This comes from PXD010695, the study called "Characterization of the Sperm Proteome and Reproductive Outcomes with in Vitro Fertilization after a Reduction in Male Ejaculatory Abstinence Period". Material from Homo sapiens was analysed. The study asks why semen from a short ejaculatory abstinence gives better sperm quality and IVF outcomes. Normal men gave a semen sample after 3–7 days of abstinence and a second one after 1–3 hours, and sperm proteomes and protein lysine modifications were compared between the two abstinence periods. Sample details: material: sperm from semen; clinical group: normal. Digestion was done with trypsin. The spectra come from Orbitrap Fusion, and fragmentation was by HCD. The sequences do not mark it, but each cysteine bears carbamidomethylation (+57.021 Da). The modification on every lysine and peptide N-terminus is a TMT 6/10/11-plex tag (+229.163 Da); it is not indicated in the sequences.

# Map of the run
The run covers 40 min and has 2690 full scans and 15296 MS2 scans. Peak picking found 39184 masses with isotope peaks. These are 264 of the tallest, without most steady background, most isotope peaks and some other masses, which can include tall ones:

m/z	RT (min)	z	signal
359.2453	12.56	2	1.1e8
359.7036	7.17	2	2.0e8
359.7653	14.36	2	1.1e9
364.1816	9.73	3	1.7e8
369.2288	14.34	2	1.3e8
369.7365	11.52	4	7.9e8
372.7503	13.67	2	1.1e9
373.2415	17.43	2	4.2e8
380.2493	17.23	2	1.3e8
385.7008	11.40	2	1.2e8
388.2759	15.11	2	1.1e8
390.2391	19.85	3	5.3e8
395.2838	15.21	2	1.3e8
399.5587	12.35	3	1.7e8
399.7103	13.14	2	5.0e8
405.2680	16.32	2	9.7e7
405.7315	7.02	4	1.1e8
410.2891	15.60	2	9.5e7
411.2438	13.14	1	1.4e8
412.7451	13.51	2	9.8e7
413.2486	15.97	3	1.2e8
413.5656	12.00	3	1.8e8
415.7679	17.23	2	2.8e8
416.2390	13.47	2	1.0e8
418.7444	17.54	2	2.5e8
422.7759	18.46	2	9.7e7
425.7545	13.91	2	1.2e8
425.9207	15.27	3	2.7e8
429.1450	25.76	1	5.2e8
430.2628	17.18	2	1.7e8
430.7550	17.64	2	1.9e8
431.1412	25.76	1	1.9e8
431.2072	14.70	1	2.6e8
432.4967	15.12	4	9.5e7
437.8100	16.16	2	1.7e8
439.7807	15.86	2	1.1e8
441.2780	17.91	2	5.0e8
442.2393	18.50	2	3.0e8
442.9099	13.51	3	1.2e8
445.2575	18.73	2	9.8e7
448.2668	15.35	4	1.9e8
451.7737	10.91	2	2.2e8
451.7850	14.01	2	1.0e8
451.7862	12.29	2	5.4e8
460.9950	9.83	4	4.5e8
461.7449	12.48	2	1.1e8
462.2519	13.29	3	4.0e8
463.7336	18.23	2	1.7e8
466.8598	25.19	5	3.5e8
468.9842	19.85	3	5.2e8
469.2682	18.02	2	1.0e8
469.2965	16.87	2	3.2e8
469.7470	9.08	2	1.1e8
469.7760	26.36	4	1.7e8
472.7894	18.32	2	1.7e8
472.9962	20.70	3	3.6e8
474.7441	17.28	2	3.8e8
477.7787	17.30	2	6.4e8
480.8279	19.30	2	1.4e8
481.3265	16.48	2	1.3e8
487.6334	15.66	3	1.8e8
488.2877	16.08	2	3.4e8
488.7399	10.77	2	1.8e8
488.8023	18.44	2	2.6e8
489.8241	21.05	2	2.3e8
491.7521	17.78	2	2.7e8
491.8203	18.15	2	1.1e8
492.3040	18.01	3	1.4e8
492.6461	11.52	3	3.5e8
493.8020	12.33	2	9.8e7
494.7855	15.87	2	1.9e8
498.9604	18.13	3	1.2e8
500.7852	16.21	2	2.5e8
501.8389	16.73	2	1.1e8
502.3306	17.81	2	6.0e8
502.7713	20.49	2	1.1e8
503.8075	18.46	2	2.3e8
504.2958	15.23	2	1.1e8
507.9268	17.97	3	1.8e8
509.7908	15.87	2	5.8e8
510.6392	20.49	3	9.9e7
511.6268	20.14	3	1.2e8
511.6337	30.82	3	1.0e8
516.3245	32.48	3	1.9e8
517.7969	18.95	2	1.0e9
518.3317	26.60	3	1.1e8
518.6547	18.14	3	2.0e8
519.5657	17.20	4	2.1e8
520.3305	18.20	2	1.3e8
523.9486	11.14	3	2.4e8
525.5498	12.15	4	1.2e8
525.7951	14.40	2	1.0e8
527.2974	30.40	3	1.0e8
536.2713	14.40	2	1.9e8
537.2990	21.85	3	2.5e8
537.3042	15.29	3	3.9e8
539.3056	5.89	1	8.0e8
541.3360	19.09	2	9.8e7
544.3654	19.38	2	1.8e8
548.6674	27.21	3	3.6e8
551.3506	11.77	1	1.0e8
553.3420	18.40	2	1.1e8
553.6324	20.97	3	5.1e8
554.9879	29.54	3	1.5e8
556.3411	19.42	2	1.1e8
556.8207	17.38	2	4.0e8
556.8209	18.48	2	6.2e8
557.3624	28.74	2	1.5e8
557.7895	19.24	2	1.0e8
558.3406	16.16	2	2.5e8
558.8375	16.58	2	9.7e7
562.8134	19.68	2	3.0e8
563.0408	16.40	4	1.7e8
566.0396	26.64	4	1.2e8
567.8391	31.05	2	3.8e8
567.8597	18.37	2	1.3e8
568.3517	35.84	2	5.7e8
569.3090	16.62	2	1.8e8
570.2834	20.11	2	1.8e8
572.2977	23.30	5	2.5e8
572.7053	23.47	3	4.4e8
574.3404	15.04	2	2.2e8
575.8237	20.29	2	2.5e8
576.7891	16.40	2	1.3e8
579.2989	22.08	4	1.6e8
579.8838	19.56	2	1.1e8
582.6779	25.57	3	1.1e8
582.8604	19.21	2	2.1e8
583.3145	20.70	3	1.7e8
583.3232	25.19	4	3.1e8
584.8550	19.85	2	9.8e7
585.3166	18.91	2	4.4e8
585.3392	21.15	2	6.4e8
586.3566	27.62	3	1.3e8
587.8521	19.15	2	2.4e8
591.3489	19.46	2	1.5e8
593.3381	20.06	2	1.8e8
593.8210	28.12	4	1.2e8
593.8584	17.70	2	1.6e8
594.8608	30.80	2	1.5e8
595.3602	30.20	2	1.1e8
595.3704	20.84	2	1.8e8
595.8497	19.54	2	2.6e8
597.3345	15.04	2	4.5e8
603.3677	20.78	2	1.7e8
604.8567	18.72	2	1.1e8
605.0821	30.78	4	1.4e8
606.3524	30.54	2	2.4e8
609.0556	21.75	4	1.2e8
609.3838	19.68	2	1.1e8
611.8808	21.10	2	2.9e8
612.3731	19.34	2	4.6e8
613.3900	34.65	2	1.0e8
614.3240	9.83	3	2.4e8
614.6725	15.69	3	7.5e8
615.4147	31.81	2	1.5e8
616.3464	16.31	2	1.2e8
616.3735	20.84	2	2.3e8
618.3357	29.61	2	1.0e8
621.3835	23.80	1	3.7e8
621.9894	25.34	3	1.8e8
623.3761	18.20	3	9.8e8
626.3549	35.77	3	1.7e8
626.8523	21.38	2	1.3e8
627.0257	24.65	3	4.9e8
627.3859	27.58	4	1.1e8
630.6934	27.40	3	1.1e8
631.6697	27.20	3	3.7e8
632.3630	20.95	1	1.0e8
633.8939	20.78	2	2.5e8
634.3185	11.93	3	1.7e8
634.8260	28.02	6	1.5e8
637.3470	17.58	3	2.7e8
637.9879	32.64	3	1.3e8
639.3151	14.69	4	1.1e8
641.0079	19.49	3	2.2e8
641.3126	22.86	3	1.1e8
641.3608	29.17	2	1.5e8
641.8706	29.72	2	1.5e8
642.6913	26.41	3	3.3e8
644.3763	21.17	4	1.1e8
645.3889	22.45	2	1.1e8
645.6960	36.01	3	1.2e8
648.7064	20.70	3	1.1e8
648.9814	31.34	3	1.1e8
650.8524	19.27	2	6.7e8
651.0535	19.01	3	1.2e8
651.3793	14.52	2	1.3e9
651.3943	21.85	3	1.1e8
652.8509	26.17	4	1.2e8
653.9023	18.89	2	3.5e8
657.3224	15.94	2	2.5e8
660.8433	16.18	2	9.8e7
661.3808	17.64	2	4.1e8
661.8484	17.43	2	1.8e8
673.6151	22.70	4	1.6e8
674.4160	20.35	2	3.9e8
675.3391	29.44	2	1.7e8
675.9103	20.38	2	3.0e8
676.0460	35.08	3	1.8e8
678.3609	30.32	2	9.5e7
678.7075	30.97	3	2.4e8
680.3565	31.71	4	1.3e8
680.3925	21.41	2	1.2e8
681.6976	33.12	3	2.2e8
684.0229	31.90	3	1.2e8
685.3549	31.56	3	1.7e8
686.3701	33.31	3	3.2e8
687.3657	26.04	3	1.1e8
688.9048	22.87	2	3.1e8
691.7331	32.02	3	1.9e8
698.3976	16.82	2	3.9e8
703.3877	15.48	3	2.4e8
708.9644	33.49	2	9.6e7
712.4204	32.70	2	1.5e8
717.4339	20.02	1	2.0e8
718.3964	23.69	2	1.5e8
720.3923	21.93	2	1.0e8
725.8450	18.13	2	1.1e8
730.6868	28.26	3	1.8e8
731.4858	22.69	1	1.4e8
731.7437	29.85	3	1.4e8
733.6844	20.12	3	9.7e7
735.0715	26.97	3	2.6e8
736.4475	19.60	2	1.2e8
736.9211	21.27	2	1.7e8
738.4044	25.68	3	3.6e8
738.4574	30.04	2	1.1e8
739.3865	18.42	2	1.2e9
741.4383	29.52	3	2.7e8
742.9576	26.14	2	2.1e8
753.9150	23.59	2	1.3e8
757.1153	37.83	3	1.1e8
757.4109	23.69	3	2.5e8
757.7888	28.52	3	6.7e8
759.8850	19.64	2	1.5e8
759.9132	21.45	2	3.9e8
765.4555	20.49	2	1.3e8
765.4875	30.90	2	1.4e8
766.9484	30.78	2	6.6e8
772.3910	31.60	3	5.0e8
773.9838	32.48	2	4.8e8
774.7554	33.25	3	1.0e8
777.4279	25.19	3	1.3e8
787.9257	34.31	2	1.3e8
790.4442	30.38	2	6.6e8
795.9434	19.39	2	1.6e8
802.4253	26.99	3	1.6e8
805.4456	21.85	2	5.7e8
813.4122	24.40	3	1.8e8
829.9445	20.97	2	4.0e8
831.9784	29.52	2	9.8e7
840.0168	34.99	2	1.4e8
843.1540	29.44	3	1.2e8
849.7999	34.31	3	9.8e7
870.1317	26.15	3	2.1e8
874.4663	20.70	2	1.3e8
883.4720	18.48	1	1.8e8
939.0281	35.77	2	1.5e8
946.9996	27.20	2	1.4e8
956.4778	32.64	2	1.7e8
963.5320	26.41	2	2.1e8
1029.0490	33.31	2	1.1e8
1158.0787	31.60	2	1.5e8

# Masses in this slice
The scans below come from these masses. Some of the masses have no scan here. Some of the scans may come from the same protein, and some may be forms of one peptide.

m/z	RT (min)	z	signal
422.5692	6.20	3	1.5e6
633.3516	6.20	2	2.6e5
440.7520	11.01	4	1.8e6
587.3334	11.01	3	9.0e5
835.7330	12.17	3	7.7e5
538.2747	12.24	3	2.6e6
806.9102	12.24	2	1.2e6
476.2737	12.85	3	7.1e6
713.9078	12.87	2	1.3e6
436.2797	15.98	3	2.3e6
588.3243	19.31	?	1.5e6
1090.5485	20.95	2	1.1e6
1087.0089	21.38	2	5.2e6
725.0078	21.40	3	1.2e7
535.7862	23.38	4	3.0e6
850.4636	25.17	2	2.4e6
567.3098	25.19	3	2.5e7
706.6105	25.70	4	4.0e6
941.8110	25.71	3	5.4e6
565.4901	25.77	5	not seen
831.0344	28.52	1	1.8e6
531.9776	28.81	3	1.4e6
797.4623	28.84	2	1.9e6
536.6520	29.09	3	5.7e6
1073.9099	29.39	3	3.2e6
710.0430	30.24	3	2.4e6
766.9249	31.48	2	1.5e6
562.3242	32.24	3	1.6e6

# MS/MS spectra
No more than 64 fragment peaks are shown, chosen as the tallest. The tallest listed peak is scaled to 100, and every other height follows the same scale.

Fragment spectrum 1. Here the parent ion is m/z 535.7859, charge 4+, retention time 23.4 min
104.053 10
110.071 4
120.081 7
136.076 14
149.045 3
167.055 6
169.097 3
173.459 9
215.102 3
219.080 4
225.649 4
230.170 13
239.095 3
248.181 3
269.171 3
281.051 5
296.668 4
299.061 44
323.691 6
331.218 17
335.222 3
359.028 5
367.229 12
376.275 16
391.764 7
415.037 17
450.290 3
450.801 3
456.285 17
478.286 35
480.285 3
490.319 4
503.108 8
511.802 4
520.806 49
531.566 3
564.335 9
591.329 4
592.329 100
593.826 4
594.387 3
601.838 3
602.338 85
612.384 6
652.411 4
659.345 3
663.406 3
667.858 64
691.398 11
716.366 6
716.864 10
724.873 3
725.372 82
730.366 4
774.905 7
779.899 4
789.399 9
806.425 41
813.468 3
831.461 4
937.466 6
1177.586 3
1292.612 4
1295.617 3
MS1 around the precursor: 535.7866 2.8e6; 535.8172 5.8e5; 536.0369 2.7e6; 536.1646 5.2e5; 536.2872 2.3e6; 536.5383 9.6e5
Peaks accounted for: {"y1 +K": 376.275, "y3++ +HR": 335.222, "y4++ +I": 391.764, "y5++ +E": 456.285, "y6++ +E": 520.806, "y7++ +Y": 602.338, "y8++ +M": 667.858, "y9++ +D": 725.372, "y10++ +V": 774.905, "b1 +T": 331.218, "b2 +F": 478.286, "b3 +N": 592.329, "b4 +V": 691.398, "b5 +D": 806.425, "b6 +M": 937.466, "y3-NH3": 652.411, "y6-H2O++": 511.802, "y7-NH3++": 593.826, "y8-NH3++": 659.345, "y9-H2O++": 716.366, "y9-NH3++": 716.864, "b5-NH3": 789.399, "a2": 450.290, "a3": 564.335, "a4": 663.406, "int VD": 215.102, "Imm-M": 104.053, "Imm-H": 110.071, "Imm-F": 120.081, "Imm-Y": 136.076, "whole tag": 230.170}
First choice: TFNVDMYEEIHRK (prob. 99%)
Source protein: COP9 signalosome complex subunit 1 (GPS1, Q13098)

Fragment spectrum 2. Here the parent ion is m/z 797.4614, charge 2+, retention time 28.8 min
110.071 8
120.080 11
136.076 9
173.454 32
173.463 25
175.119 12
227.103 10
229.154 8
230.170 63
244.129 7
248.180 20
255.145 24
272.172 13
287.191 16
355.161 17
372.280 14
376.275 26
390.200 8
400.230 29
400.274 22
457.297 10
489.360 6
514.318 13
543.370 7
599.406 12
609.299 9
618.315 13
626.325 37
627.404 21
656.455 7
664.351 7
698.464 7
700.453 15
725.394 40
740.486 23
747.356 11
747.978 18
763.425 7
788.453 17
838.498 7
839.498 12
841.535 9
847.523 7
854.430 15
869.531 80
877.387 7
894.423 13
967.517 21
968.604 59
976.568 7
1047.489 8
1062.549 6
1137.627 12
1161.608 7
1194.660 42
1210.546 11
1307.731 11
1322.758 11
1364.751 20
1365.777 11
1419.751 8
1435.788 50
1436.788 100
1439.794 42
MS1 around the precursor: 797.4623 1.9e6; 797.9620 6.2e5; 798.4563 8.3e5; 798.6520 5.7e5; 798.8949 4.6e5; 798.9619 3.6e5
Peaks accounted for: {"y1 +R": 175.119, "y2 +P": 272.172, "y3 +Q": 400.230, "y5 +PE": 626.325, "y6 +V": 725.394, "y7 +E": 854.430, "y8 +L": 967.517, "y10 +GL": 1137.627, "y12 +LG": 1307.731, "b1 +G": 287.191, "b2 +L": 400.274, "b3 +G": 457.297, "b4 +G": 514.318, "b5 +L": 627.404, "b6 +L": 740.486, "b7 +E": 869.531, "b8 +V": 968.604, "b11 +PEQ": 1322.758, "y2-NH3": 255.145, "y5-NH3": 609.299, "a2": 372.280, "a5": 599.406, "a7": 841.535, "precursor-H2O++": 788.453, "int PE": 227.103, "int PEQ": 355.161, "whole tag": 230.170}
First choice: GLGGLLEVPEQPR (prob. 99%)
Source protein: WD repeat-containing protein 81 (WDR81, Q562E7)

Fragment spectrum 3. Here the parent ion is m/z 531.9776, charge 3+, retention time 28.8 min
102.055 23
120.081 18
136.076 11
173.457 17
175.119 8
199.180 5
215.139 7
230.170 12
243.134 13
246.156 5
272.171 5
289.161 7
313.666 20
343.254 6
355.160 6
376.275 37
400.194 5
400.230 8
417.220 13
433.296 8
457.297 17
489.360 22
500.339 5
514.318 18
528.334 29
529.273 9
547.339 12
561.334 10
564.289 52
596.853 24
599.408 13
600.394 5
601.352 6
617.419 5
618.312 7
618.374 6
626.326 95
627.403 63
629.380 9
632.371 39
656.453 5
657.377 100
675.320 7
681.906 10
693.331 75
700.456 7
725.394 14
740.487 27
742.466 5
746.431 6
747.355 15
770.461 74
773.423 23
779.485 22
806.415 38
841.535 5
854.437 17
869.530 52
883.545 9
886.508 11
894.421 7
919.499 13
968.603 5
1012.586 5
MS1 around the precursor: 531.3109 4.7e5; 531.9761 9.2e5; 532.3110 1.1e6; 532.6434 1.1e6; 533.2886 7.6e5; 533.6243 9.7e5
Same neutral mass as scan 2, in a different charge state and at about the same time. Shared peaks include scan 2's b7, b8, y1, y2, y3, y5, y6 and y7.
Peaks accounted for: {"y1 +R": 175.119, "y2 +P": 272.171, "y3 +Q": 400.230, "y4 +E": 529.273, "y5 +P": 626.326, "y5++": 313.666, "y6 +V": 725.394, "y7 +E": 854.437, "b3 +GLG": 457.297, "b4 +G": 514.318, "b5 +L": 627.403, "b6 +L": 740.487, "b7 +E": 869.530, "b8 +V": 968.603, "a5": 599.408, "a7": 841.535, "int PEQ": 355.160, "Imm-E": 102.055, "whole tag": 230.170}
First choice: GLGGLLEVPEQPR (prob. 99%)
Source protein: WD repeat-containing protein 81 (WDR81, Q562E7)

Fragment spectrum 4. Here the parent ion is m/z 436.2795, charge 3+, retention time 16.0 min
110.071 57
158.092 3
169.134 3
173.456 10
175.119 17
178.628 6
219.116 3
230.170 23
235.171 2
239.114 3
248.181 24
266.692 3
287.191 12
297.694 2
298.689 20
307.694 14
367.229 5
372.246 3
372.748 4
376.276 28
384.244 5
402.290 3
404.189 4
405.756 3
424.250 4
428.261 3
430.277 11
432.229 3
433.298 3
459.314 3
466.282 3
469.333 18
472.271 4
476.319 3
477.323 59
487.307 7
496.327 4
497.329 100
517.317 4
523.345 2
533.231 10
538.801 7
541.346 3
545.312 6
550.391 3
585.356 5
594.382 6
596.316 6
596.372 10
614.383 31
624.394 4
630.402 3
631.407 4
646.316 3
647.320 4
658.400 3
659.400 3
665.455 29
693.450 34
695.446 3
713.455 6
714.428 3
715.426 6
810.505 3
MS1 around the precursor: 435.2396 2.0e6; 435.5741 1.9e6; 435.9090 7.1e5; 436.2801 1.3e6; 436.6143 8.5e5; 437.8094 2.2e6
Peaks accounted for: {"y1 +K": 376.276, "y2 +T": 477.323, "y3 +H": 614.383, "y3++": 307.694, "y4 +V": 713.455, "y5 +P": 810.505, "y5++": 405.756, "b1 +G": 287.191, "b2 +P": 384.244, "b3 +L": 497.329, "b4 +P": 594.382, "b5 +V": 693.450, "b7++ +HT": 466.282, "y2-H2O": 459.314, "y3-H2O": 596.372, "y3-H2O++": 298.689, "y4-H2O": 695.446, "a3": 469.333, "a5": 665.455, "precursor-H2O+++": 430.277, "int HT": 239.114, "Imm-H": 110.071, "whole tag": 230.170}
First choice: GPLPVHTK (prob. 99%)
Source protein: Isoform 2 of NADH dehydrogenase [ubiquinone] flavoprotein 3, mitochondrial (NDUFV3, P56181-2)
Likely interfering peptide: IDSLLENDR (3+), giving y1 175.119, y3 404.189, y4 533.231, b3 545.312, y5 646.316, b4 658.400

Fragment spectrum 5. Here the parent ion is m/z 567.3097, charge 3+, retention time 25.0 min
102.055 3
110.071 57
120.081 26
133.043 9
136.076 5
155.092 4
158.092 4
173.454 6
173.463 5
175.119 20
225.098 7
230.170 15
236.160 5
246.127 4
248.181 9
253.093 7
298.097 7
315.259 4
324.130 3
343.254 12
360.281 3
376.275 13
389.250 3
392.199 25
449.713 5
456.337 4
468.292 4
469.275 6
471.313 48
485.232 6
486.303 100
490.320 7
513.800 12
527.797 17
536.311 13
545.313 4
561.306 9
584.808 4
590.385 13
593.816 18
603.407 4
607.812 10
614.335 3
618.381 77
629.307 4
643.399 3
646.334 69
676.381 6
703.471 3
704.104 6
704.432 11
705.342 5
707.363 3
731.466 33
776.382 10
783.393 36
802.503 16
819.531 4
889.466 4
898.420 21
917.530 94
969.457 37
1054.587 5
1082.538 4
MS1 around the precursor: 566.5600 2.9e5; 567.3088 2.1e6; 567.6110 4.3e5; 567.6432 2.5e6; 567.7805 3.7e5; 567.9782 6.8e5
Peaks accounted for: {"y1 +R": 175.119, "y3 +TL": 389.250, "y4 +P": 486.303, "y5 +C": 646.334, "y6 +H": 783.393, "y6++": 392.199, "y7 +D": 898.420, "y7++": 449.713, "y8 +A": 969.457, "y8++": 485.232, "y9 +I": 1082.538, "b1 +L": 343.254, "b2 +Q": 471.313, "b3 +F": 618.381, "b4 +I": 731.466, "b5 +A": 802.503, "b6 +D": 917.530, "b7 +H": 1054.587, "b7++": 527.797, "b8++ +C": 607.812, "y1-NH3": 158.092, "y4-H2O": 468.292, "y4-NH3": 469.275, "y5-NH3": 629.307, "a1": 315.259, "a3": 590.385, "a4": 703.471, "precursor-H2O+++": 561.306, "int DH-CO": 225.098, "int DH": 253.093, "int HC": 298.097, "int ADH": 324.130, "Imm-H": 110.071, "Imm-F": 120.081, "Imm-C(cam)": 133.043, "whole tag": 230.170}
First choice: LQFIADHCPTLR (prob. 99%)
Source protein: COP9 signalosome complex subunit 1 (GPS1, Q13098)

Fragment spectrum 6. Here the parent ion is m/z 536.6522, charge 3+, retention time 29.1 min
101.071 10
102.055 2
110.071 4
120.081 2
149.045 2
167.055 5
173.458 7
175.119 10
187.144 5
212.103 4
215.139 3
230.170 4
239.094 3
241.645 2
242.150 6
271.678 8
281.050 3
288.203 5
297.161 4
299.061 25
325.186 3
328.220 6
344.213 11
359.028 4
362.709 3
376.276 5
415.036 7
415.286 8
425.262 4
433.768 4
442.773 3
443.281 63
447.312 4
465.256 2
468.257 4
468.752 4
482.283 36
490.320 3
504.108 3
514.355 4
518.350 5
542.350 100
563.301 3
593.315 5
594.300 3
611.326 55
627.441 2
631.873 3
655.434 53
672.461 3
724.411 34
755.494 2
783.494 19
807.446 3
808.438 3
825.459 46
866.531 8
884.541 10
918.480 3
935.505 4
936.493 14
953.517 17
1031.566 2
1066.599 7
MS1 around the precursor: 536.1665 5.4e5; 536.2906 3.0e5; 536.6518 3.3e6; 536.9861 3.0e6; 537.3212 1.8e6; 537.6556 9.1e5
Peaks accounted for: {"y1 +R": 175.119, "y2 +L": 288.203, "y3 +H": 425.262, "y4 +G": 482.283, "y4++": 241.645, "y5 +E": 611.326, "y6 +L": 724.411, "y6++": 362.709, "y7 +T": 825.459, "y8 +Q": 953.517, "y9 +L": 1066.599, "b1 +N": 344.213, "b2 +V": 443.281, "b3 +V": 542.350, "b4 +L": 655.434, "b5 +Q": 783.494, "b6 +T": 884.541, "y4-NH3": 465.256, "y5-H2O": 593.315, "y5-NH3": 594.300, "y5-H2O++": 297.161, "y7-H2O": 807.446, "y7-NH3": 808.438, "y8-H2O": 935.505, "y8-NH3": 936.493, "y8-H2O++": 468.257, "y8-NH3++": 468.752, "b6-H2O": 866.531, "a2": 415.286, "a3": 514.355, "a4": 627.441, "a5": 755.494, "int TL-CO": 187.144, "int TL": 215.139, "int LQ": 242.150, "Imm-Q": 101.071, "Imm-E": 102.055, "Imm-H": 110.071, "whole tag": 230.170}
First choice: NVVLQTLEGHLR (prob. 99%)
Source protein: Flotillin-2 (FLOT2, Q14254)

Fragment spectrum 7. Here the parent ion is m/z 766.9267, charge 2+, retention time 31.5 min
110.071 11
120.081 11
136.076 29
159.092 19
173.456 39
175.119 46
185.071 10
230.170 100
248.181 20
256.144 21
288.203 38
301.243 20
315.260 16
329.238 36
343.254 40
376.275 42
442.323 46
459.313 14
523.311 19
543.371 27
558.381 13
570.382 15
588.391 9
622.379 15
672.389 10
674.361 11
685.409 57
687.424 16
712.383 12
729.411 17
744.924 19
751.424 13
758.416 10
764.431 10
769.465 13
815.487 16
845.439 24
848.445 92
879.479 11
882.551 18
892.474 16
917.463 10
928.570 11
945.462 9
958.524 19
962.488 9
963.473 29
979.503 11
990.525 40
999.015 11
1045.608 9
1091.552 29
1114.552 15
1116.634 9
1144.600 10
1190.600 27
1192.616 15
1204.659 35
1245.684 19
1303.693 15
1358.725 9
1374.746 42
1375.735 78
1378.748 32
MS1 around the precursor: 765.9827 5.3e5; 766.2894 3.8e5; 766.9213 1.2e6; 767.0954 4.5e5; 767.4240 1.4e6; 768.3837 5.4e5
Peaks accounted for: {"y1 +R": 175.119, "y2 +L": 288.203, "y6": 848.445, "y7 +N(deam)": 963.473, "y9 +VQ": 1190.600, "b1 +L": 343.254, "b2 +V": 442.323, "b3 +Q": 570.382, "b4 +N(deam)": 685.409, "b5 +C": 845.439, "b6 +L": 958.524, "b7 +W": 1144.600, "b9 +TL": 1358.725, "y7-H2O": 945.462, "a1": 315.260, "precursor-NH3++": 758.416, "Imm-W": 159.092, "whole tag": 230.170}
First choice: LVQN(deam)CLWTLR (prob. 99%)
Source protein: Catenin beta-1 (CTNNB1, P35222) (or a close relative)

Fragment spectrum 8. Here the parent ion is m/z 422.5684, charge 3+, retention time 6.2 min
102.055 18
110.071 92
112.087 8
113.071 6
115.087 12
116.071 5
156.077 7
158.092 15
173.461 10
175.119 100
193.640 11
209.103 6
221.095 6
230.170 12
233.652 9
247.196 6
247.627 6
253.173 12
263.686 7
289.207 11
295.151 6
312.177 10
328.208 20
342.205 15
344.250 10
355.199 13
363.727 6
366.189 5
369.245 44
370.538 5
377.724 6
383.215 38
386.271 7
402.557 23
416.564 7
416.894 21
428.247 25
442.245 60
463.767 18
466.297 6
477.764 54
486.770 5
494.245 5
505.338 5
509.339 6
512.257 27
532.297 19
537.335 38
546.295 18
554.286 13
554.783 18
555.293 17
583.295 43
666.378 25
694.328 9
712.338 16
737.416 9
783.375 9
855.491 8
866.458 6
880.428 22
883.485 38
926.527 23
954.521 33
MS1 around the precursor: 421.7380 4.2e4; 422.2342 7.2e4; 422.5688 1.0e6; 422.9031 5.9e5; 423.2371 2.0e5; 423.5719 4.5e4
Peaks accounted for: {"y1 +R": 175.119, "y2 +H": 312.177, "y3 +A": 383.215, "y4 +E": 512.257, "y5 +A": 583.295, "y6 +E": 712.338, "y7 +A": 783.375, "y8 +P": 880.428, "b1 +R": 386.271, "b1++": 193.640, "b4++ +PAE": 342.205, "b5++ +A": 377.724, "b6 +E": 883.485, "b6++": 442.245, "b7 +A": 954.521, "b7++": 477.764, "b8++ +H": 546.295, "y1-NH3": 158.092, "y2-NH3": 295.151, "y3-NH3": 366.189, "y4-H2O": 494.245, "y4-H2O++": 247.627, "y6-H2O": 694.328, "b2-NH3": 466.297, "b2-NH3++": 233.652, "b3-NH3": 537.335, "b4-NH3": 666.378, "b5-NH3": 737.416, "b6-NH3": 866.458, "a6": 855.491, "a7": 926.527, "precursor-H2O+++": 416.564, "precursor-NH3+++": 416.894, "int AH": 209.103, "Imm-E": 102.055, "Imm-H": 110.071, "Imm-R-NH3": 112.087, "whole tag": 230.170}
First choice: RPAEAEAHR (prob. 99%)
Source protein: Flotillin-2 (FLOT2, Q14254)

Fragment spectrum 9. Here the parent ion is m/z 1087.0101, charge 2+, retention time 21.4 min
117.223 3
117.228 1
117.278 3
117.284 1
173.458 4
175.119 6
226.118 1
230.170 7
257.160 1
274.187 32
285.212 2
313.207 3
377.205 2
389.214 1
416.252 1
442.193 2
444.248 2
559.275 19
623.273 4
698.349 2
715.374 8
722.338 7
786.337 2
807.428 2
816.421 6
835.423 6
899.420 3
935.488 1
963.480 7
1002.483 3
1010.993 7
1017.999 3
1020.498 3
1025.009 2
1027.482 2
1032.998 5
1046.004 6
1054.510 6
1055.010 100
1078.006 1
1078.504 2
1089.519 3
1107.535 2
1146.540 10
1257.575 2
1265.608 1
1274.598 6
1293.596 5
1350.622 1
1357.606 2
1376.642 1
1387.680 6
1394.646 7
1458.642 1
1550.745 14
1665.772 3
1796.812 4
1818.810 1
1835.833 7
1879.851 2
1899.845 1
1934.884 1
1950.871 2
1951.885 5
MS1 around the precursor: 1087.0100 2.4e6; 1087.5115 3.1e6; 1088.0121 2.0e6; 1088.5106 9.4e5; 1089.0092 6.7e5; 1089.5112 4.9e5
Peaks accounted for: {"y1 +R": 175.119, "y2 +V": 274.187, "y3 +D": 389.214, "y6 +PQT": 715.374, "y7 +T": 816.421, "y9 +GE": 1002.483, "y10 +S": 1089.519, "y11 +G": 1146.540, "y12 +Q": 1274.598, "y13 +L": 1387.680, "y14 +Y": 1550.745, "y15 +D": 1665.772, "y16 +M": 1796.812, "b1 +M(ox)": 377.205, "b3 +MD": 623.273, "b4 +Y": 786.337, "b5 +L": 899.420, "b6 +Q": 1027.482, "b10": 1357.606, "b11 +T": 1458.642, "b15": 1899.845, "y2-NH3": 257.160, "y6-NH3": 698.349, "y12-NH3": 1257.575, "b2-CH4SO": 444.248, "b3-CH4SO": 559.275, "b4-CH4SO": 722.338, "b5-CH4SO": 835.423, "b6-CH4SO": 963.480, "b7-CH4SO": 1020.498, "b8-CH4SO": 1107.535, "b10-CH4SO": 1293.596, "b11-CH4SO": 1394.646, "b15-CH4SO": 1835.833, "precursor-CH4SO++": 1055.010, "precursor-H2O++": 1078.006, "precursor-NH3++": 1078.504, "int PQTD": 442.193, "whole tag": 230.170}
First choice: M(ox)MDYLQGSGETPQTDVR (prob. 99%)
Source protein: Neutral alpha-glucosidase AB (GANAB, Q14697)

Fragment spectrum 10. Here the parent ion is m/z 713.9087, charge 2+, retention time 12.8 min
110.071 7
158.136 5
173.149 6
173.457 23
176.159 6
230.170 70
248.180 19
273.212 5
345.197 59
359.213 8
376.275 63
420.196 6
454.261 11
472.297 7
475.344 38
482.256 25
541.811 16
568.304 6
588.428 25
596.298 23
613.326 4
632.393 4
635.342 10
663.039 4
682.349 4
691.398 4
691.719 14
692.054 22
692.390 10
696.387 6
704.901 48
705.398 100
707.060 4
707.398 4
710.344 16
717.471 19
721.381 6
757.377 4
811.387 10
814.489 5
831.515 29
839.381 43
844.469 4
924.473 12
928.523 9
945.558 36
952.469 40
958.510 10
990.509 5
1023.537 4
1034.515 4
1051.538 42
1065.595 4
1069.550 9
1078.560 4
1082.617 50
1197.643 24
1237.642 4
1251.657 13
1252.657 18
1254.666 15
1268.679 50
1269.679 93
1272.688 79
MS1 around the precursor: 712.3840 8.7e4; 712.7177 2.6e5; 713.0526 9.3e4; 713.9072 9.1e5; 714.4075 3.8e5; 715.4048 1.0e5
Peaks accounted for: {"y1 +K": 376.275, "y2 +V": 475.344, "y3 +I": 588.428, "y4 +E": 717.471, "y5 +N": 831.515, "y6 +N": 945.558, "y7 +H": 1082.617, "y7++": 541.811, "b1 +D": 345.197, "b2 +H": 482.256, "b3 +N": 596.298, "b4 +N": 710.344, "b5 +E": 839.381, "b5++": 420.196, "b6 +I": 952.469, "b7 +V": 1051.538, "y5-NH3": 814.489, "y6-NH3": 928.523, "y7-NH3": 1065.595, "b7-NH3": 1034.515, "a2": 454.261, "a3": 568.304, "a4": 682.349, "a5": 811.387, "a6": 924.473, "a7": 1023.537, "precursor-H2O++": 704.901, "precursor-NH3++": 705.398, "Imm-H": 110.071, "whole tag": 230.170}
First choice: DHNNEIVK (prob. 99%)
Source protein: Ras GTPase-activating-like protein IQGAP2 (IQGAP2, Q13576)

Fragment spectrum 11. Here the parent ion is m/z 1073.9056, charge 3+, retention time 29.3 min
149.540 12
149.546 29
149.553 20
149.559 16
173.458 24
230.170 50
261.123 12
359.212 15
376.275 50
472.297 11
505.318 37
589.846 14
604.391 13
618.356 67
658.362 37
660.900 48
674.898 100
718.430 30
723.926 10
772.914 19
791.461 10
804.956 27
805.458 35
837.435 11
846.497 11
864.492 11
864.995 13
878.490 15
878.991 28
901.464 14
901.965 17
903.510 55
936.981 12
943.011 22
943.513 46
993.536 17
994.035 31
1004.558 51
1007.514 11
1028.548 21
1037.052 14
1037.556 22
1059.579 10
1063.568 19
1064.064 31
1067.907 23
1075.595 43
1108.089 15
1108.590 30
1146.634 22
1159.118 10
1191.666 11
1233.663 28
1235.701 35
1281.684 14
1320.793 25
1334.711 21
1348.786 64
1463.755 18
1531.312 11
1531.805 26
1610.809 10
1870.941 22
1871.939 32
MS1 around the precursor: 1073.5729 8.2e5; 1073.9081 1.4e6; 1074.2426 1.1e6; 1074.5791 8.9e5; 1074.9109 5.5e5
Peaks accounted for: {"y1 +K": 376.275, "y2 +E": 505.318, "y3 +V": 604.391, "y4 +N": 718.430, "y5 +Q": 846.497, "y6 +G": 903.510, "y7 +T": 1004.558, "y8 +A": 1075.595, "y9 +A": 1146.634, "y10 +S": 1233.663, "y11 +T": 1334.711, "y12 +E": 1463.755, "y13 +F": 1610.809, "y15 +PY": 1870.941, "b1 +E": 359.212, "b2 +L": 472.297, "b4 +AD": 658.362, "b6++ +KY": 589.846, "b7 +G": 1235.701, "b7++": 618.356, "b8 +I": 1348.786, "b8++": 674.898, "b10++ +PY": 804.956, "b11++ +F": 878.490, "b12++ +E": 943.011, "b13++ +T": 993.536, "b14++ +S": 1037.052, "b16++ +AA": 1108.089, "b14-NH3++": 1028.548, "b15-H2O++": 1063.568, "b15-NH3++": 1064.064, "a8": 1320.793, "precursor-NH3+++": 1067.907, "int PY": 261.123, "whole tag": 230.170, "b10++ 13C": 805.458, "b11++ 13C": 878.991, "b12++ 13C": 943.513, "b13++ 13C": 994.035, "b14++ 13C": 1037.556, "b16++ 13C": 1108.590, "y15 13C": 1871.939}
First choice: ELADKYGIPYFETSAATGQNVEK with an M+1 precursor (prob. 90%)
Source protein: Ras-related protein Rab-27B (RAB27B, O00194)

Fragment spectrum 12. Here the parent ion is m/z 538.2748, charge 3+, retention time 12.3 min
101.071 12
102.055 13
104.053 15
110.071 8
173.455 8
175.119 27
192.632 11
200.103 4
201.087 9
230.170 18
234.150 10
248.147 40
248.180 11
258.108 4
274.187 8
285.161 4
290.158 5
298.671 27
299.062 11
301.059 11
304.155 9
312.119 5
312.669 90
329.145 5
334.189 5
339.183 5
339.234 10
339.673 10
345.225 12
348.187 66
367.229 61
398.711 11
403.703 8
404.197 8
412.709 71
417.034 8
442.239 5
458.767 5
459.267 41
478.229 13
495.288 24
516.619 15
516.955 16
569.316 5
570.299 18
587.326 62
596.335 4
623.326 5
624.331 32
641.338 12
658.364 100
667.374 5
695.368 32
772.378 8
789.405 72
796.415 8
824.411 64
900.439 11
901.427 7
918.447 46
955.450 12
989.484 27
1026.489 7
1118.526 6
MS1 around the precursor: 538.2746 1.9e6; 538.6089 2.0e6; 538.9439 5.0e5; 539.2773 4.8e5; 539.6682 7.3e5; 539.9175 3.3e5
Peaks accounted for: {"y1 +R": 175.119, "y2 +V": 274.187, "y3 +A": 345.225, "y4 +N": 459.267, "y5 +Q": 587.326, "y6 +A": 658.364, "y7 +M": 789.405, "y8 +E": 918.447, "y9 +A": 989.484, "y10 +E": 1118.526, "b1 +H": 367.229, "b2 +Q": 495.288, "b2++": 248.147, "b3 +E": 624.331, "b3++": 312.669, "b4 +A": 695.368, "b4++": 348.187, "b5 +E": 824.411, "b5++": 412.709, "b6 +M": 955.450, "b6++": 478.229, "b7 +A": 1026.489, "y4-NH3": 442.239, "y5-NH3": 570.299, "y6-NH3": 641.338, "y7-NH3": 772.378, "y8-H2O": 900.439, "y8-NH3": 901.427, "b3-NH3++": 304.155, "b4-H2O++": 339.183, "b4-NH3++": 339.673, "b5-H2O++": 403.703, "b5-NH3++": 404.197, "a1": 339.234, "a3": 596.335, "a4": 667.374, "a5": 796.415, "int AQ": 200.103, "int EA": 201.087, "int QE": 258.108, "int QEA": 329.145, "Imm-Q": 101.071, "Imm-E": 102.055, "Imm-M": 104.053, "Imm-H": 110.071, "whole tag": 230.170}
First choice: HQEAEMAQNAVR (prob. 99%)
Source protein: Catenin beta-1 (CTNNB1, P35222)

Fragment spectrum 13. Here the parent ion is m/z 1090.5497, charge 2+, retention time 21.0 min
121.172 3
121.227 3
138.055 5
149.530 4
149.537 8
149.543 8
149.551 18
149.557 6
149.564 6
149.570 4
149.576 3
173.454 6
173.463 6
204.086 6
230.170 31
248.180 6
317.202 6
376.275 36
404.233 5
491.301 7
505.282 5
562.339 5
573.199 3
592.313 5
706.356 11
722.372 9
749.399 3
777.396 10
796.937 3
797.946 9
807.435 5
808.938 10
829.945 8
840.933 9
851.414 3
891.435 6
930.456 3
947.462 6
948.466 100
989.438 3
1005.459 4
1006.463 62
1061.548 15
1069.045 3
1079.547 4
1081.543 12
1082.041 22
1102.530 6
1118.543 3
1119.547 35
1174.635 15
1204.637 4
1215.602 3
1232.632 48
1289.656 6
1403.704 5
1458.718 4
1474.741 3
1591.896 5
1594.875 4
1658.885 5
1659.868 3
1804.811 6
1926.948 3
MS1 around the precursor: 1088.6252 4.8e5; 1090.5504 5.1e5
Peaks accounted for: {"y1 +K": 376.275, "y2 +D": 491.301, "y3 +A": 562.339, "y4 +C": 722.372, "y5 +E": 851.414, "y6 +P": 948.466, "y7 +I": 1061.548, "y8 +I": 1174.635, "y9 +D": 1289.656, "y10 +N": 1403.704, "y11 +A": 1474.741, "b1 +S": 317.202, "b2 +S": 404.233, "b3 +T": 505.282, "b4 +S": 592.313, "b5 +N": 706.356, "b6 +A": 777.396, "b7 +N": 891.435, "b8 +D": 1006.463, "b9 +I": 1119.547, "b10 +I": 1232.632, "b12 +PE": 1458.718, "b15 +CAD": 1804.811, "y6-H2O": 930.456, "b8-NH3": 989.438, "b9-NH3": 1102.530, "b10-NH3": 1215.602, "a6": 749.399, "a10": 1204.637, "precursor-H2O++": 1081.543, "precursor-NH3++": 1082.041, "int PECAD": 573.199, "whole tag": 230.170}
First choice: SSTSNANDIIPECADK (prob. 99%)
Source protein: Ras GTPase-activating-like protein IQGAP2 (IQGAP2, Q13576)

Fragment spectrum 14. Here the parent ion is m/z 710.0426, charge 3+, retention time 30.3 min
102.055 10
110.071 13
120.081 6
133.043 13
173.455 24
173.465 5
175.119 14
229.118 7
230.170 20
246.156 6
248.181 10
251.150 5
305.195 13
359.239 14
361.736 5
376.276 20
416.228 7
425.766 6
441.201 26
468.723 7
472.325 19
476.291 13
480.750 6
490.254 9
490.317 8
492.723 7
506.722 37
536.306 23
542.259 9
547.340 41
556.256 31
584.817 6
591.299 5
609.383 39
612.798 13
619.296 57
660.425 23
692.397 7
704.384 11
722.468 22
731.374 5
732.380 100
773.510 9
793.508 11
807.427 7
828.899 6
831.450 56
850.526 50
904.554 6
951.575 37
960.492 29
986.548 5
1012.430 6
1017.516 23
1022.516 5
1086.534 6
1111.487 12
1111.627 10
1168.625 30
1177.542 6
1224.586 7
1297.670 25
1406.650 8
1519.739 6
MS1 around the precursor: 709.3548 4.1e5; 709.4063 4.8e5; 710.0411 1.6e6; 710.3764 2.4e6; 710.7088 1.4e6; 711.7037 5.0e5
Peaks accounted for: {"y1 +R": 175.119, "y2 +A": 246.156, "y3 +L": 359.239, "y4 +I": 472.325, "y5 +H": 609.383, "y5++": 305.195, "y6 +L": 722.468, "y6++": 361.736, "y7 +A": 793.508, "y8 +G": 850.526, "y8++": 425.766, "y9 +T": 951.575, "y9++": 476.291, "y11 +GC": 1168.625, "y11++": 584.817, "y12 +E": 1297.670, "b2 +ME": 490.254, "b3 +E": 619.296, "b4 +I": 732.380, "b5 +V": 831.450, "b6 +E": 960.492, "b7 +G": 1017.516, "b8 +C": 1177.542, "b11 +TGA": 1406.650, "b12 +L": 1519.739, "b13++ +H": 828.899, "a3": 591.299, "a4": 704.384, "int VE": 229.118, "int LH": 251.150, "Imm-E": 102.055, "Imm-H": 110.071, "Imm-C(cam)": 133.043, "whole tag": 230.170}
First choice: MEEIVEGCTGALHILAR (prob. 99%)
Source protein: Catenin beta-1 (CTNNB1, P35222) (or a close relative)

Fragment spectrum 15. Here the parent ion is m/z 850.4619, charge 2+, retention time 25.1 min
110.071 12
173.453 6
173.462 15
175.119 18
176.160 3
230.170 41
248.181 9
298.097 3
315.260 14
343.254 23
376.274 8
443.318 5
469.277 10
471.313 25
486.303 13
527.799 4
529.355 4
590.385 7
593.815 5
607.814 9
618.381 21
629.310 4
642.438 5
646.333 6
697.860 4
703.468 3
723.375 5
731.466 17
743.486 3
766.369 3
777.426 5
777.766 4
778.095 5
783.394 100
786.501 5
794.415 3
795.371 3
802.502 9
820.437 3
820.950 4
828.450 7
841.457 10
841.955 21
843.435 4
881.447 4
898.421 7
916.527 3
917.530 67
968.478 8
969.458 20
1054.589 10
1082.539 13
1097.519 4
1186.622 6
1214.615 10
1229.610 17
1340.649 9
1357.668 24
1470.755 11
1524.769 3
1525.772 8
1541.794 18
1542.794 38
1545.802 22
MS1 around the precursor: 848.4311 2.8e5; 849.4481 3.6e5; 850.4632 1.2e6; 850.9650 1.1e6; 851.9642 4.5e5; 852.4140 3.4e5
Same neutral mass as scan 5, at another charge and at about the same time. The peaks in common include scan 5's b8++, y1, y4, y5, y6, y7, y8 and y9.
Peaks accounted for: {"y1 +R": 175.119, "y4 +PTL": 486.303, "y5 +C": 646.333, "y6 +H": 783.394, "y7 +D": 898.421, "y8 +A": 969.458, "y9 +I": 1082.539, "y10 +F": 1229.610, "y11 +Q": 1357.668, "b1 +L": 343.254, "b2 +Q": 471.313, "b3 +F": 618.381, "b4 +I": 731.466, "b5 +A": 802.502, "b6 +D": 917.530, "b7 +H": 1054.589, "b7++": 527.799, "b8 +C": 1214.615, "b8++": 607.814, "y4-NH3": 469.277, "y5-NH3": 629.310, "y6-NH3": 766.369, "y11-NH3": 1340.649, "b10-H2O++": 697.860, "a1": 315.260, "a2": 443.318, "a3": 590.385, "a4": 703.468, "a8": 1186.622, "precursor-H2O++": 841.457, "precursor-NH3++": 841.955, "int HC": 298.097, "Imm-H": 110.071, "whole tag": 230.170}
First choice: LQFIADHCPTLR (prob. 99%)
Source protein: COP9 signalosome complex subunit 1 (GPS1, Q13098)

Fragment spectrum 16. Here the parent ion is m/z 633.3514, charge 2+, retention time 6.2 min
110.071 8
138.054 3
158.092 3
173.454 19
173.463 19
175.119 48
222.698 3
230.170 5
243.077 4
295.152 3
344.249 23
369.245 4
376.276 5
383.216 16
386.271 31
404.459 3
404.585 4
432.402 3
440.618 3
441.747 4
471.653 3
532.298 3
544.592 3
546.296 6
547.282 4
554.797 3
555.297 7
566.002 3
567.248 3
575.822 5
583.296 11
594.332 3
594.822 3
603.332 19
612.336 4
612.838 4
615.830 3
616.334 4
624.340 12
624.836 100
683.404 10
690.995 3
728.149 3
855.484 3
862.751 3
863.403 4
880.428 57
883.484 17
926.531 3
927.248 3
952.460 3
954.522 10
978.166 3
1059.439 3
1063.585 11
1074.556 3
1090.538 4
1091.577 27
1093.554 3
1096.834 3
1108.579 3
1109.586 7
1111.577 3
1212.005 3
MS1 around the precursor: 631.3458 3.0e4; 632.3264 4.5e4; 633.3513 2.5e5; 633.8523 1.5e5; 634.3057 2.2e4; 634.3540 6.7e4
The same neutral mass as scan 8, in a different charge state and at about the same time. Recurring here: that scan's b1, b6, b7, b8++, y1, y3, y5 and y8.
Peaks accounted for: {"y1 +R": 175.119, "y3 +AH": 383.216, "y5 +AE": 583.296, "y8 +PAE": 880.428, "b1 +R": 386.271, "b4 +PAE": 683.404, "b6 +AE": 883.484, "b7 +A": 954.522, "b8 +H": 1091.577, "b8++": 546.296, "y1-NH3": 158.092, "y2-NH3": 295.152, "y8-NH3": 863.403, "b8-NH3": 1074.556, "a6": 855.484, "a7": 926.531, "a8": 1063.585, "precursor-H2O++": 624.340, "precursor-NH3++": 624.836, "Imm-H": 110.071, "whole tag": 230.170}
First choice: RPAEAEAHR (prob. 95%)
Source protein: Flotillin-2 (FLOT2, Q14254)

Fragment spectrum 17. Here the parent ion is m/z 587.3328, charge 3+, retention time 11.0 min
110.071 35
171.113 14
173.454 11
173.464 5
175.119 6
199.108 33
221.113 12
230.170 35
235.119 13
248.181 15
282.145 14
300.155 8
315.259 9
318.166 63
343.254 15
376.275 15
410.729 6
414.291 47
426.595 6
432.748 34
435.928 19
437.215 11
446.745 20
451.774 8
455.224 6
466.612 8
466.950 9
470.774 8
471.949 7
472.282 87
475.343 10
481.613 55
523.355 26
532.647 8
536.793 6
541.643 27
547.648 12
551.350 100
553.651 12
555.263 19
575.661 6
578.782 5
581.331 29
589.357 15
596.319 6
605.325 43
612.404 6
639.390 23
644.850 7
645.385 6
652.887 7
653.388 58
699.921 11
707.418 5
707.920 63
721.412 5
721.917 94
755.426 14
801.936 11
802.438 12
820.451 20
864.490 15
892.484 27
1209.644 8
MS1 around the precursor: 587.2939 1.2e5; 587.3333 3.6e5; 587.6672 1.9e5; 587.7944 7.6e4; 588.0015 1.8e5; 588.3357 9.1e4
Peaks accounted for: {"y2 +TT": 221.113, "y3 +P": 318.166, "y4 +H": 455.224, "y6++ +KQ": 470.774, "y9 +PGD": 1209.644, "y9++": 605.325, "b1 +I": 343.254, "b2 +A": 414.291, "b3 +H": 551.350, "b6 +PGD": 820.451, "b6++": 410.729, "b7++ +K": 589.357, "b8++ +Q": 653.388, "b9++ +H": 721.917, "y3-H2O": 300.155, "y4-H2O": 437.215, "y9-H2O++": 596.319, "b6-H2O": 802.438, "a1": 315.259, "a3": 523.355, "precursor-H2O+++": 581.331, "int PT-CO": 171.113, "int PT": 199.108, "int HP": 235.119, "int PGDKQ": 755.426, "int PGDKQH": 892.484, "Imm-H": 110.071, "whole tag": 230.170}
First choice: IAHPGDKQHPTT (prob. 99%)
Source protein: Dynein regulatory complex subunit 2 (CCDC65, Q8IXS2)

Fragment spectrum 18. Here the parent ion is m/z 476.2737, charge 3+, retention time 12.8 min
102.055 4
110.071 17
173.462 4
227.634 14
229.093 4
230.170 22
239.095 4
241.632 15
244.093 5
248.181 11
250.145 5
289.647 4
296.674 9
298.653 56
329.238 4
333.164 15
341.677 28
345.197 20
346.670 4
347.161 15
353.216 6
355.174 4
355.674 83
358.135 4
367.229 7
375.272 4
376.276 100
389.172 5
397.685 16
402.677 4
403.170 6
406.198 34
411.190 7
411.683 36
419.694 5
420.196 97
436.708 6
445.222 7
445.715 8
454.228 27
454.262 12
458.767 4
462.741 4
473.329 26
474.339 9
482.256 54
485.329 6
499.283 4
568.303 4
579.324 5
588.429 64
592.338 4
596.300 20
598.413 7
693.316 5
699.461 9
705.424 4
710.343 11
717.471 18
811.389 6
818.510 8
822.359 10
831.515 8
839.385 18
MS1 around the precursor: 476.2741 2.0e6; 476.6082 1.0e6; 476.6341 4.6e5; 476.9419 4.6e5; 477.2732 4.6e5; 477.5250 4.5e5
Same neutral mass as scan 10, at another charge and at about the same time. Shared peaks include scan 10's b3, b4, b5, b5++, y1, y3, y4 and y5.
Peaks accounted for: {"y1 +K": 376.276, "y3 +IV": 588.429, "y4 +E": 717.471, "y5 +N": 831.515, "b1 +D": 345.197, "b2 +H": 482.256, "b2++": 241.632, "b3 +N": 596.300, "b3++": 298.653, "b4 +N": 710.343, "b4++": 355.674, "b5 +E": 839.385, "b5++": 420.196, "y4-H2O": 699.461, "b3-H2O++": 289.647, "b4-NH3": 693.316, "b4-H2O++": 346.670, "b4-NH3++": 347.161, "b5-NH3": 822.359, "b5-H2O++": 411.190, "b5-NH3++": 411.683, "a2": 454.262, "a3": 568.303, "a5": 811.389, "int NN": 229.093, "int NE": 244.093, "int NNE": 358.135, "Imm-E": 102.055, "Imm-H": 110.071, "whole tag": 230.170}
First choice: DHNNEIVK (prob. 99%)
Source protein: Ras GTPase-activating-like protein IQGAP2 (IQGAP2, Q13576)

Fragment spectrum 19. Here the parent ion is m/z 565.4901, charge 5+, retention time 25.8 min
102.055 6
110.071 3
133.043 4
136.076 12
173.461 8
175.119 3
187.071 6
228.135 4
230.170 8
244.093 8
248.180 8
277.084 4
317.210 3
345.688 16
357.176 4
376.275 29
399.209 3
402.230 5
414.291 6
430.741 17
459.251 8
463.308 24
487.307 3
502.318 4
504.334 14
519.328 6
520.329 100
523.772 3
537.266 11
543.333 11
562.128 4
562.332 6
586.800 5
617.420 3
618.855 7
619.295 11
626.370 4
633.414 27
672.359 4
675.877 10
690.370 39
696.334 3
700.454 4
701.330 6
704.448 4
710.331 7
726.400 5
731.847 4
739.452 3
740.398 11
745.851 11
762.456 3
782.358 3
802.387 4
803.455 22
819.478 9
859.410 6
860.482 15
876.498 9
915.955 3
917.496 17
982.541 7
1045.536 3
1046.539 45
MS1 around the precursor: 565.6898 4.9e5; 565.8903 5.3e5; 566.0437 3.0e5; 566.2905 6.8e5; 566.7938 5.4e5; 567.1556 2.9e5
Peaks accounted for: {"y1 +K": 376.275, "y2 +Q": 504.334, "y3 +L": 617.420, "y4 +S": 704.448, "b8++": 537.266, "b9++ +V": 586.800, "b11++ +CS": 710.331, "b12++ +A": 745.851, "b13++ +L": 802.387, "b14++ +N": 859.410, "b15++ +L": 915.955, "y2-NH3": 487.307, "b11-H2O++": 701.330, "Imm-E": 102.055, "Imm-C(cam)": 133.043, "whole tag": 230.170}
First choice: GEMSRPGEVCSALNLCESLQK (prob. 99%)
Source protein: Prosaposin (PSAP, P07602)

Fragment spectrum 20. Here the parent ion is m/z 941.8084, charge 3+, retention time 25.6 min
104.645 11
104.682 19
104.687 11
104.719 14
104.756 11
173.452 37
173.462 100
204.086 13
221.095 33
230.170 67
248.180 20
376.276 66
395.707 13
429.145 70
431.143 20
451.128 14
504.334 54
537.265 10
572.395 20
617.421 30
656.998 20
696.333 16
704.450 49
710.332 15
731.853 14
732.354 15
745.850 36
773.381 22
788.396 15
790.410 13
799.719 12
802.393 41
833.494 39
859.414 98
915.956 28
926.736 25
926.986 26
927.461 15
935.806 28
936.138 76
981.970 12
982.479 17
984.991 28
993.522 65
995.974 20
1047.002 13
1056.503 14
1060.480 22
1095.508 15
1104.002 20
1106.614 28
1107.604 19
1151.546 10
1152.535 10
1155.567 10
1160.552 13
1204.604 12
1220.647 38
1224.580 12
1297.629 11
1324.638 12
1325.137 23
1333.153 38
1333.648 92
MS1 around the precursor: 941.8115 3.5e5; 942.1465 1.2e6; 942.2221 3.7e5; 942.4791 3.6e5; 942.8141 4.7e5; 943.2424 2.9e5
Same neutral mass as scan 19, in a different charge state and at about the same time. Recurring here: scan 19's b12++, b13++, b14++, b15++, y1, y2, y3 and y4.
Peaks accounted for: {"y1 +K": 376.276, "y2 +Q": 504.334, "y3 +L": 617.421, "y4 +S": 704.450, "y5 +E": 833.494, "y6 +C": 993.522, "y7 +L": 1106.614, "y8 +N": 1220.647, "y19++": 1204.604, "b5": 790.410, "b5++": 395.707, "b8++ +PGE": 537.265, "b11++ +VCS": 710.332, "b12++ +A": 745.850, "b13++ +L": 802.393, "b14++ +N": 859.414, "b15++ +L": 915.956, "b16++ +C": 995.974, "b18++ +ES": 1104.002, "b19++ +L": 1160.552, "b20++ +Q": 1224.580, "b5-NH3": 773.381, "b7-NH3": 927.461, "b8-NH3": 1056.503, "b9-NH3": 1155.567, "b19-H2O++": 1151.546, "precursor-H2O+++": 935.806, "precursor-NH3+++": 936.138, "whole tag": 230.170}
First choice: GEMSRPGEVCSALNLCESLQK (prob. 99%)
Source protein: Prosaposin (PSAP, P07602)

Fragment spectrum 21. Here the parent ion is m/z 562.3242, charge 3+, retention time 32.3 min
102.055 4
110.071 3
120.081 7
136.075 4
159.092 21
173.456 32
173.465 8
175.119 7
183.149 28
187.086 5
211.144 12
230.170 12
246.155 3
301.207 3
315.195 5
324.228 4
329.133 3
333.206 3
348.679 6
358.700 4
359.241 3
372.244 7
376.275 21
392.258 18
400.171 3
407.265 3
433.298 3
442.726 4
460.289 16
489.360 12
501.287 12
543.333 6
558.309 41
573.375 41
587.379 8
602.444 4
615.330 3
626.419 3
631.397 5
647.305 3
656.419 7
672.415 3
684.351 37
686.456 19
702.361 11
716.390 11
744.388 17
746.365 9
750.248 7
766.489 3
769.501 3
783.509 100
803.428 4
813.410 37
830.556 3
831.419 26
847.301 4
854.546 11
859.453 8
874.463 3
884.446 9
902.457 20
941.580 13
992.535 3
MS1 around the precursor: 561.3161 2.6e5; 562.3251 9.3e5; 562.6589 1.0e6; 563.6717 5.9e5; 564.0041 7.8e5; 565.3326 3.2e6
Peaks accounted for: {"y1 +R": 175.119, "y2 +A": 246.155, "y3 +L": 359.241, "y4 +T": 460.289, "y5 +L": 573.375, "y6 +I": 686.456, "y7 +P": 783.509, "y7++": 392.258, "y8 +A": 854.546, "y9 +S": 941.580, "b1 +A": 301.207, "b2 +A": 372.244, "b3 +E": 501.287, "b4 +G": 558.309, "b5 +W": 744.388, "b6 +S": 831.419, "b7 +A": 902.457, "y7-NH3": 766.489, "b6-H2O": 813.410, "b7-H2O": 884.446, "a5": 716.390, "a6": 803.428, "a7": 874.463, "int PI-CO": 183.149, "int PI": 211.144, "int PIL": 324.228, "Imm-E": 102.055, "Imm-W": 159.092, "whole tag": 230.170}
First choice: AAEGWSAPILTLAR (prob. 99%)
Source protein: RUN and FYVE domain-containing protein 1 (RUFY1, Q96T51)

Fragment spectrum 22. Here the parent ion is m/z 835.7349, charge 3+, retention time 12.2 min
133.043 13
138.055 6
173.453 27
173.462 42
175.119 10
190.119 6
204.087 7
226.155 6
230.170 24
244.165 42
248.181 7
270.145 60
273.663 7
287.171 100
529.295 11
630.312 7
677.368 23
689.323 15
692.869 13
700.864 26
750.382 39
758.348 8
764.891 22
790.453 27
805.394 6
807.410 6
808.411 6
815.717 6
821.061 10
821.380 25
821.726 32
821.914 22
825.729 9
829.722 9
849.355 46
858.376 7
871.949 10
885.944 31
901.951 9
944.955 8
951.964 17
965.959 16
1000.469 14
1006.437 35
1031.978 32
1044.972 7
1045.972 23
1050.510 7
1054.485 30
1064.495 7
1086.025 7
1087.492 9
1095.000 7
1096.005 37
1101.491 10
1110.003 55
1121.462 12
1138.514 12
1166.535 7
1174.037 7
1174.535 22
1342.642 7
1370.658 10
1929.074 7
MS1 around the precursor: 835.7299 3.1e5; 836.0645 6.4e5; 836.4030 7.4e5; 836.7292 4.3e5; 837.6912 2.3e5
Peaks accounted for: {"y1 +R": 175.119, "y9": 1006.437, "y10 +D": 1121.462, "y15++": 858.376, "y20++": 1095.000, "b5": 677.368, "b6 +L": 790.453, "b11++": 692.869, "b12++ +D": 750.382, "b16++": 944.955, "b18++ +PN": 1050.510, "b19++ +A": 1086.025, "Imm-C(cam)": 133.043, "whole tag": 230.170}
First choice: STSTALPPREDDSSQSPNACR (prob. 90%)
Source protein: Endoplasmic reticulum-Golgi intermediate compartment protein 2 (ERGIC2, Q96RQ1)

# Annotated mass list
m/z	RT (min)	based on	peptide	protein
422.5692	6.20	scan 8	RPAEAEAHR	FLOT2
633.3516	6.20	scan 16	RPAEAEAHR	FLOT2
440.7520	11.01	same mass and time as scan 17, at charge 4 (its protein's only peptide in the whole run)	IAHPGDKQHPTT	CCDC65 (rests on one peptide)
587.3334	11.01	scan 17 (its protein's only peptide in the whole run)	IAHPGDKQHPTT	CCDC65 (rests on one peptide)
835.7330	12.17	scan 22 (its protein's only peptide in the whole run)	STSTALPPREDDSSQSPNACR	ERGIC2 (rests on one peptide)
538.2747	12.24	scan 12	HQEAEMAQNAVR	CTNNB1
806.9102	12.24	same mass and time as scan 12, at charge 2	HQEAEMAQNAVR	CTNNB1
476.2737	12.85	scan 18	DHNNEIVK	IQGAP2
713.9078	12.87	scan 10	DHNNEIVK	IQGAP2
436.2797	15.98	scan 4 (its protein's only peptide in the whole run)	GPLPVHTK	NDUFV3 (rests on one peptide)
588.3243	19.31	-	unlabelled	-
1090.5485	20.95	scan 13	SSTSNANDIIPECADK	IQGAP2
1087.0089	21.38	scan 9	M(ox)MDYLQGSGETPQTDVR	GANAB
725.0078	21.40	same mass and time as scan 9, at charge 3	M(ox)MDYLQGSGETPQTDVR	GANAB
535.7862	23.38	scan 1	TFNVDMYEEIHRK	GPS1
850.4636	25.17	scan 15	LQFIADHCPTLR	GPS1
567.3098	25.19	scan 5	LQFIADHCPTLR	GPS1
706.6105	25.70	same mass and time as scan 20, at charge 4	GEMSRPGEVCSALNLCESLQK	PSAP
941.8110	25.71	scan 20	GEMSRPGEVCSALNLCESLQK	PSAP
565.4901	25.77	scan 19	GEMSRPGEVCSALNLCESLQK	PSAP
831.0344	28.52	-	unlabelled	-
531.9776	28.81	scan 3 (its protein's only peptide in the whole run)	GLGGLLEVPEQPR	WDR81 (rests on one peptide)
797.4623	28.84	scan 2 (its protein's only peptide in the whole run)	GLGGLLEVPEQPR	WDR81 (rests on one peptide)
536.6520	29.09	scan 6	NVVLQTLEGHLR	FLOT2
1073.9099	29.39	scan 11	ELADKYGIPYFETSAATGQNVEK with an M+1 precursor	RAB27B
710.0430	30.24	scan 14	MEEIVEGCTGALHILAR	CTNNB1 (or a close relative)
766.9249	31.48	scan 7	LVQN(deam)CLWTLR	CTNNB1 (or a close relative)
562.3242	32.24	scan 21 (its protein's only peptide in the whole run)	AAEGWSAPILTLAR	RUFY1 (rests on one peptide)

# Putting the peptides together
- Scans 1, 5 and 15: 2 peptides of COP9 signalosome complex subunit 1 (GPS1, Q13098). These scans cover residues 60-71 and 85-97 of its 491 residues.
- Scans 6, 8 and 16: 2 peptides of Flotillin-2 (FLOT2, Q14254). These scans cover residues 101-112 and 288-296 of its 428 residues.
- Scans 7, 12 and 14: 3 peptides of Catenin beta-1 (CTNNB1, P35222). These scans cover residues 377-386, 475-486 and 566-582 of its 781 residues. 2 of the peptides could also come from a close relative.
- Scans 10, 13 and 18: 2 peptides of Ras GTPase-activating-like protein IQGAP2 (IQGAP2, Q13576). These scans cover residues 563-578 and 749-756 of its 1575 residues.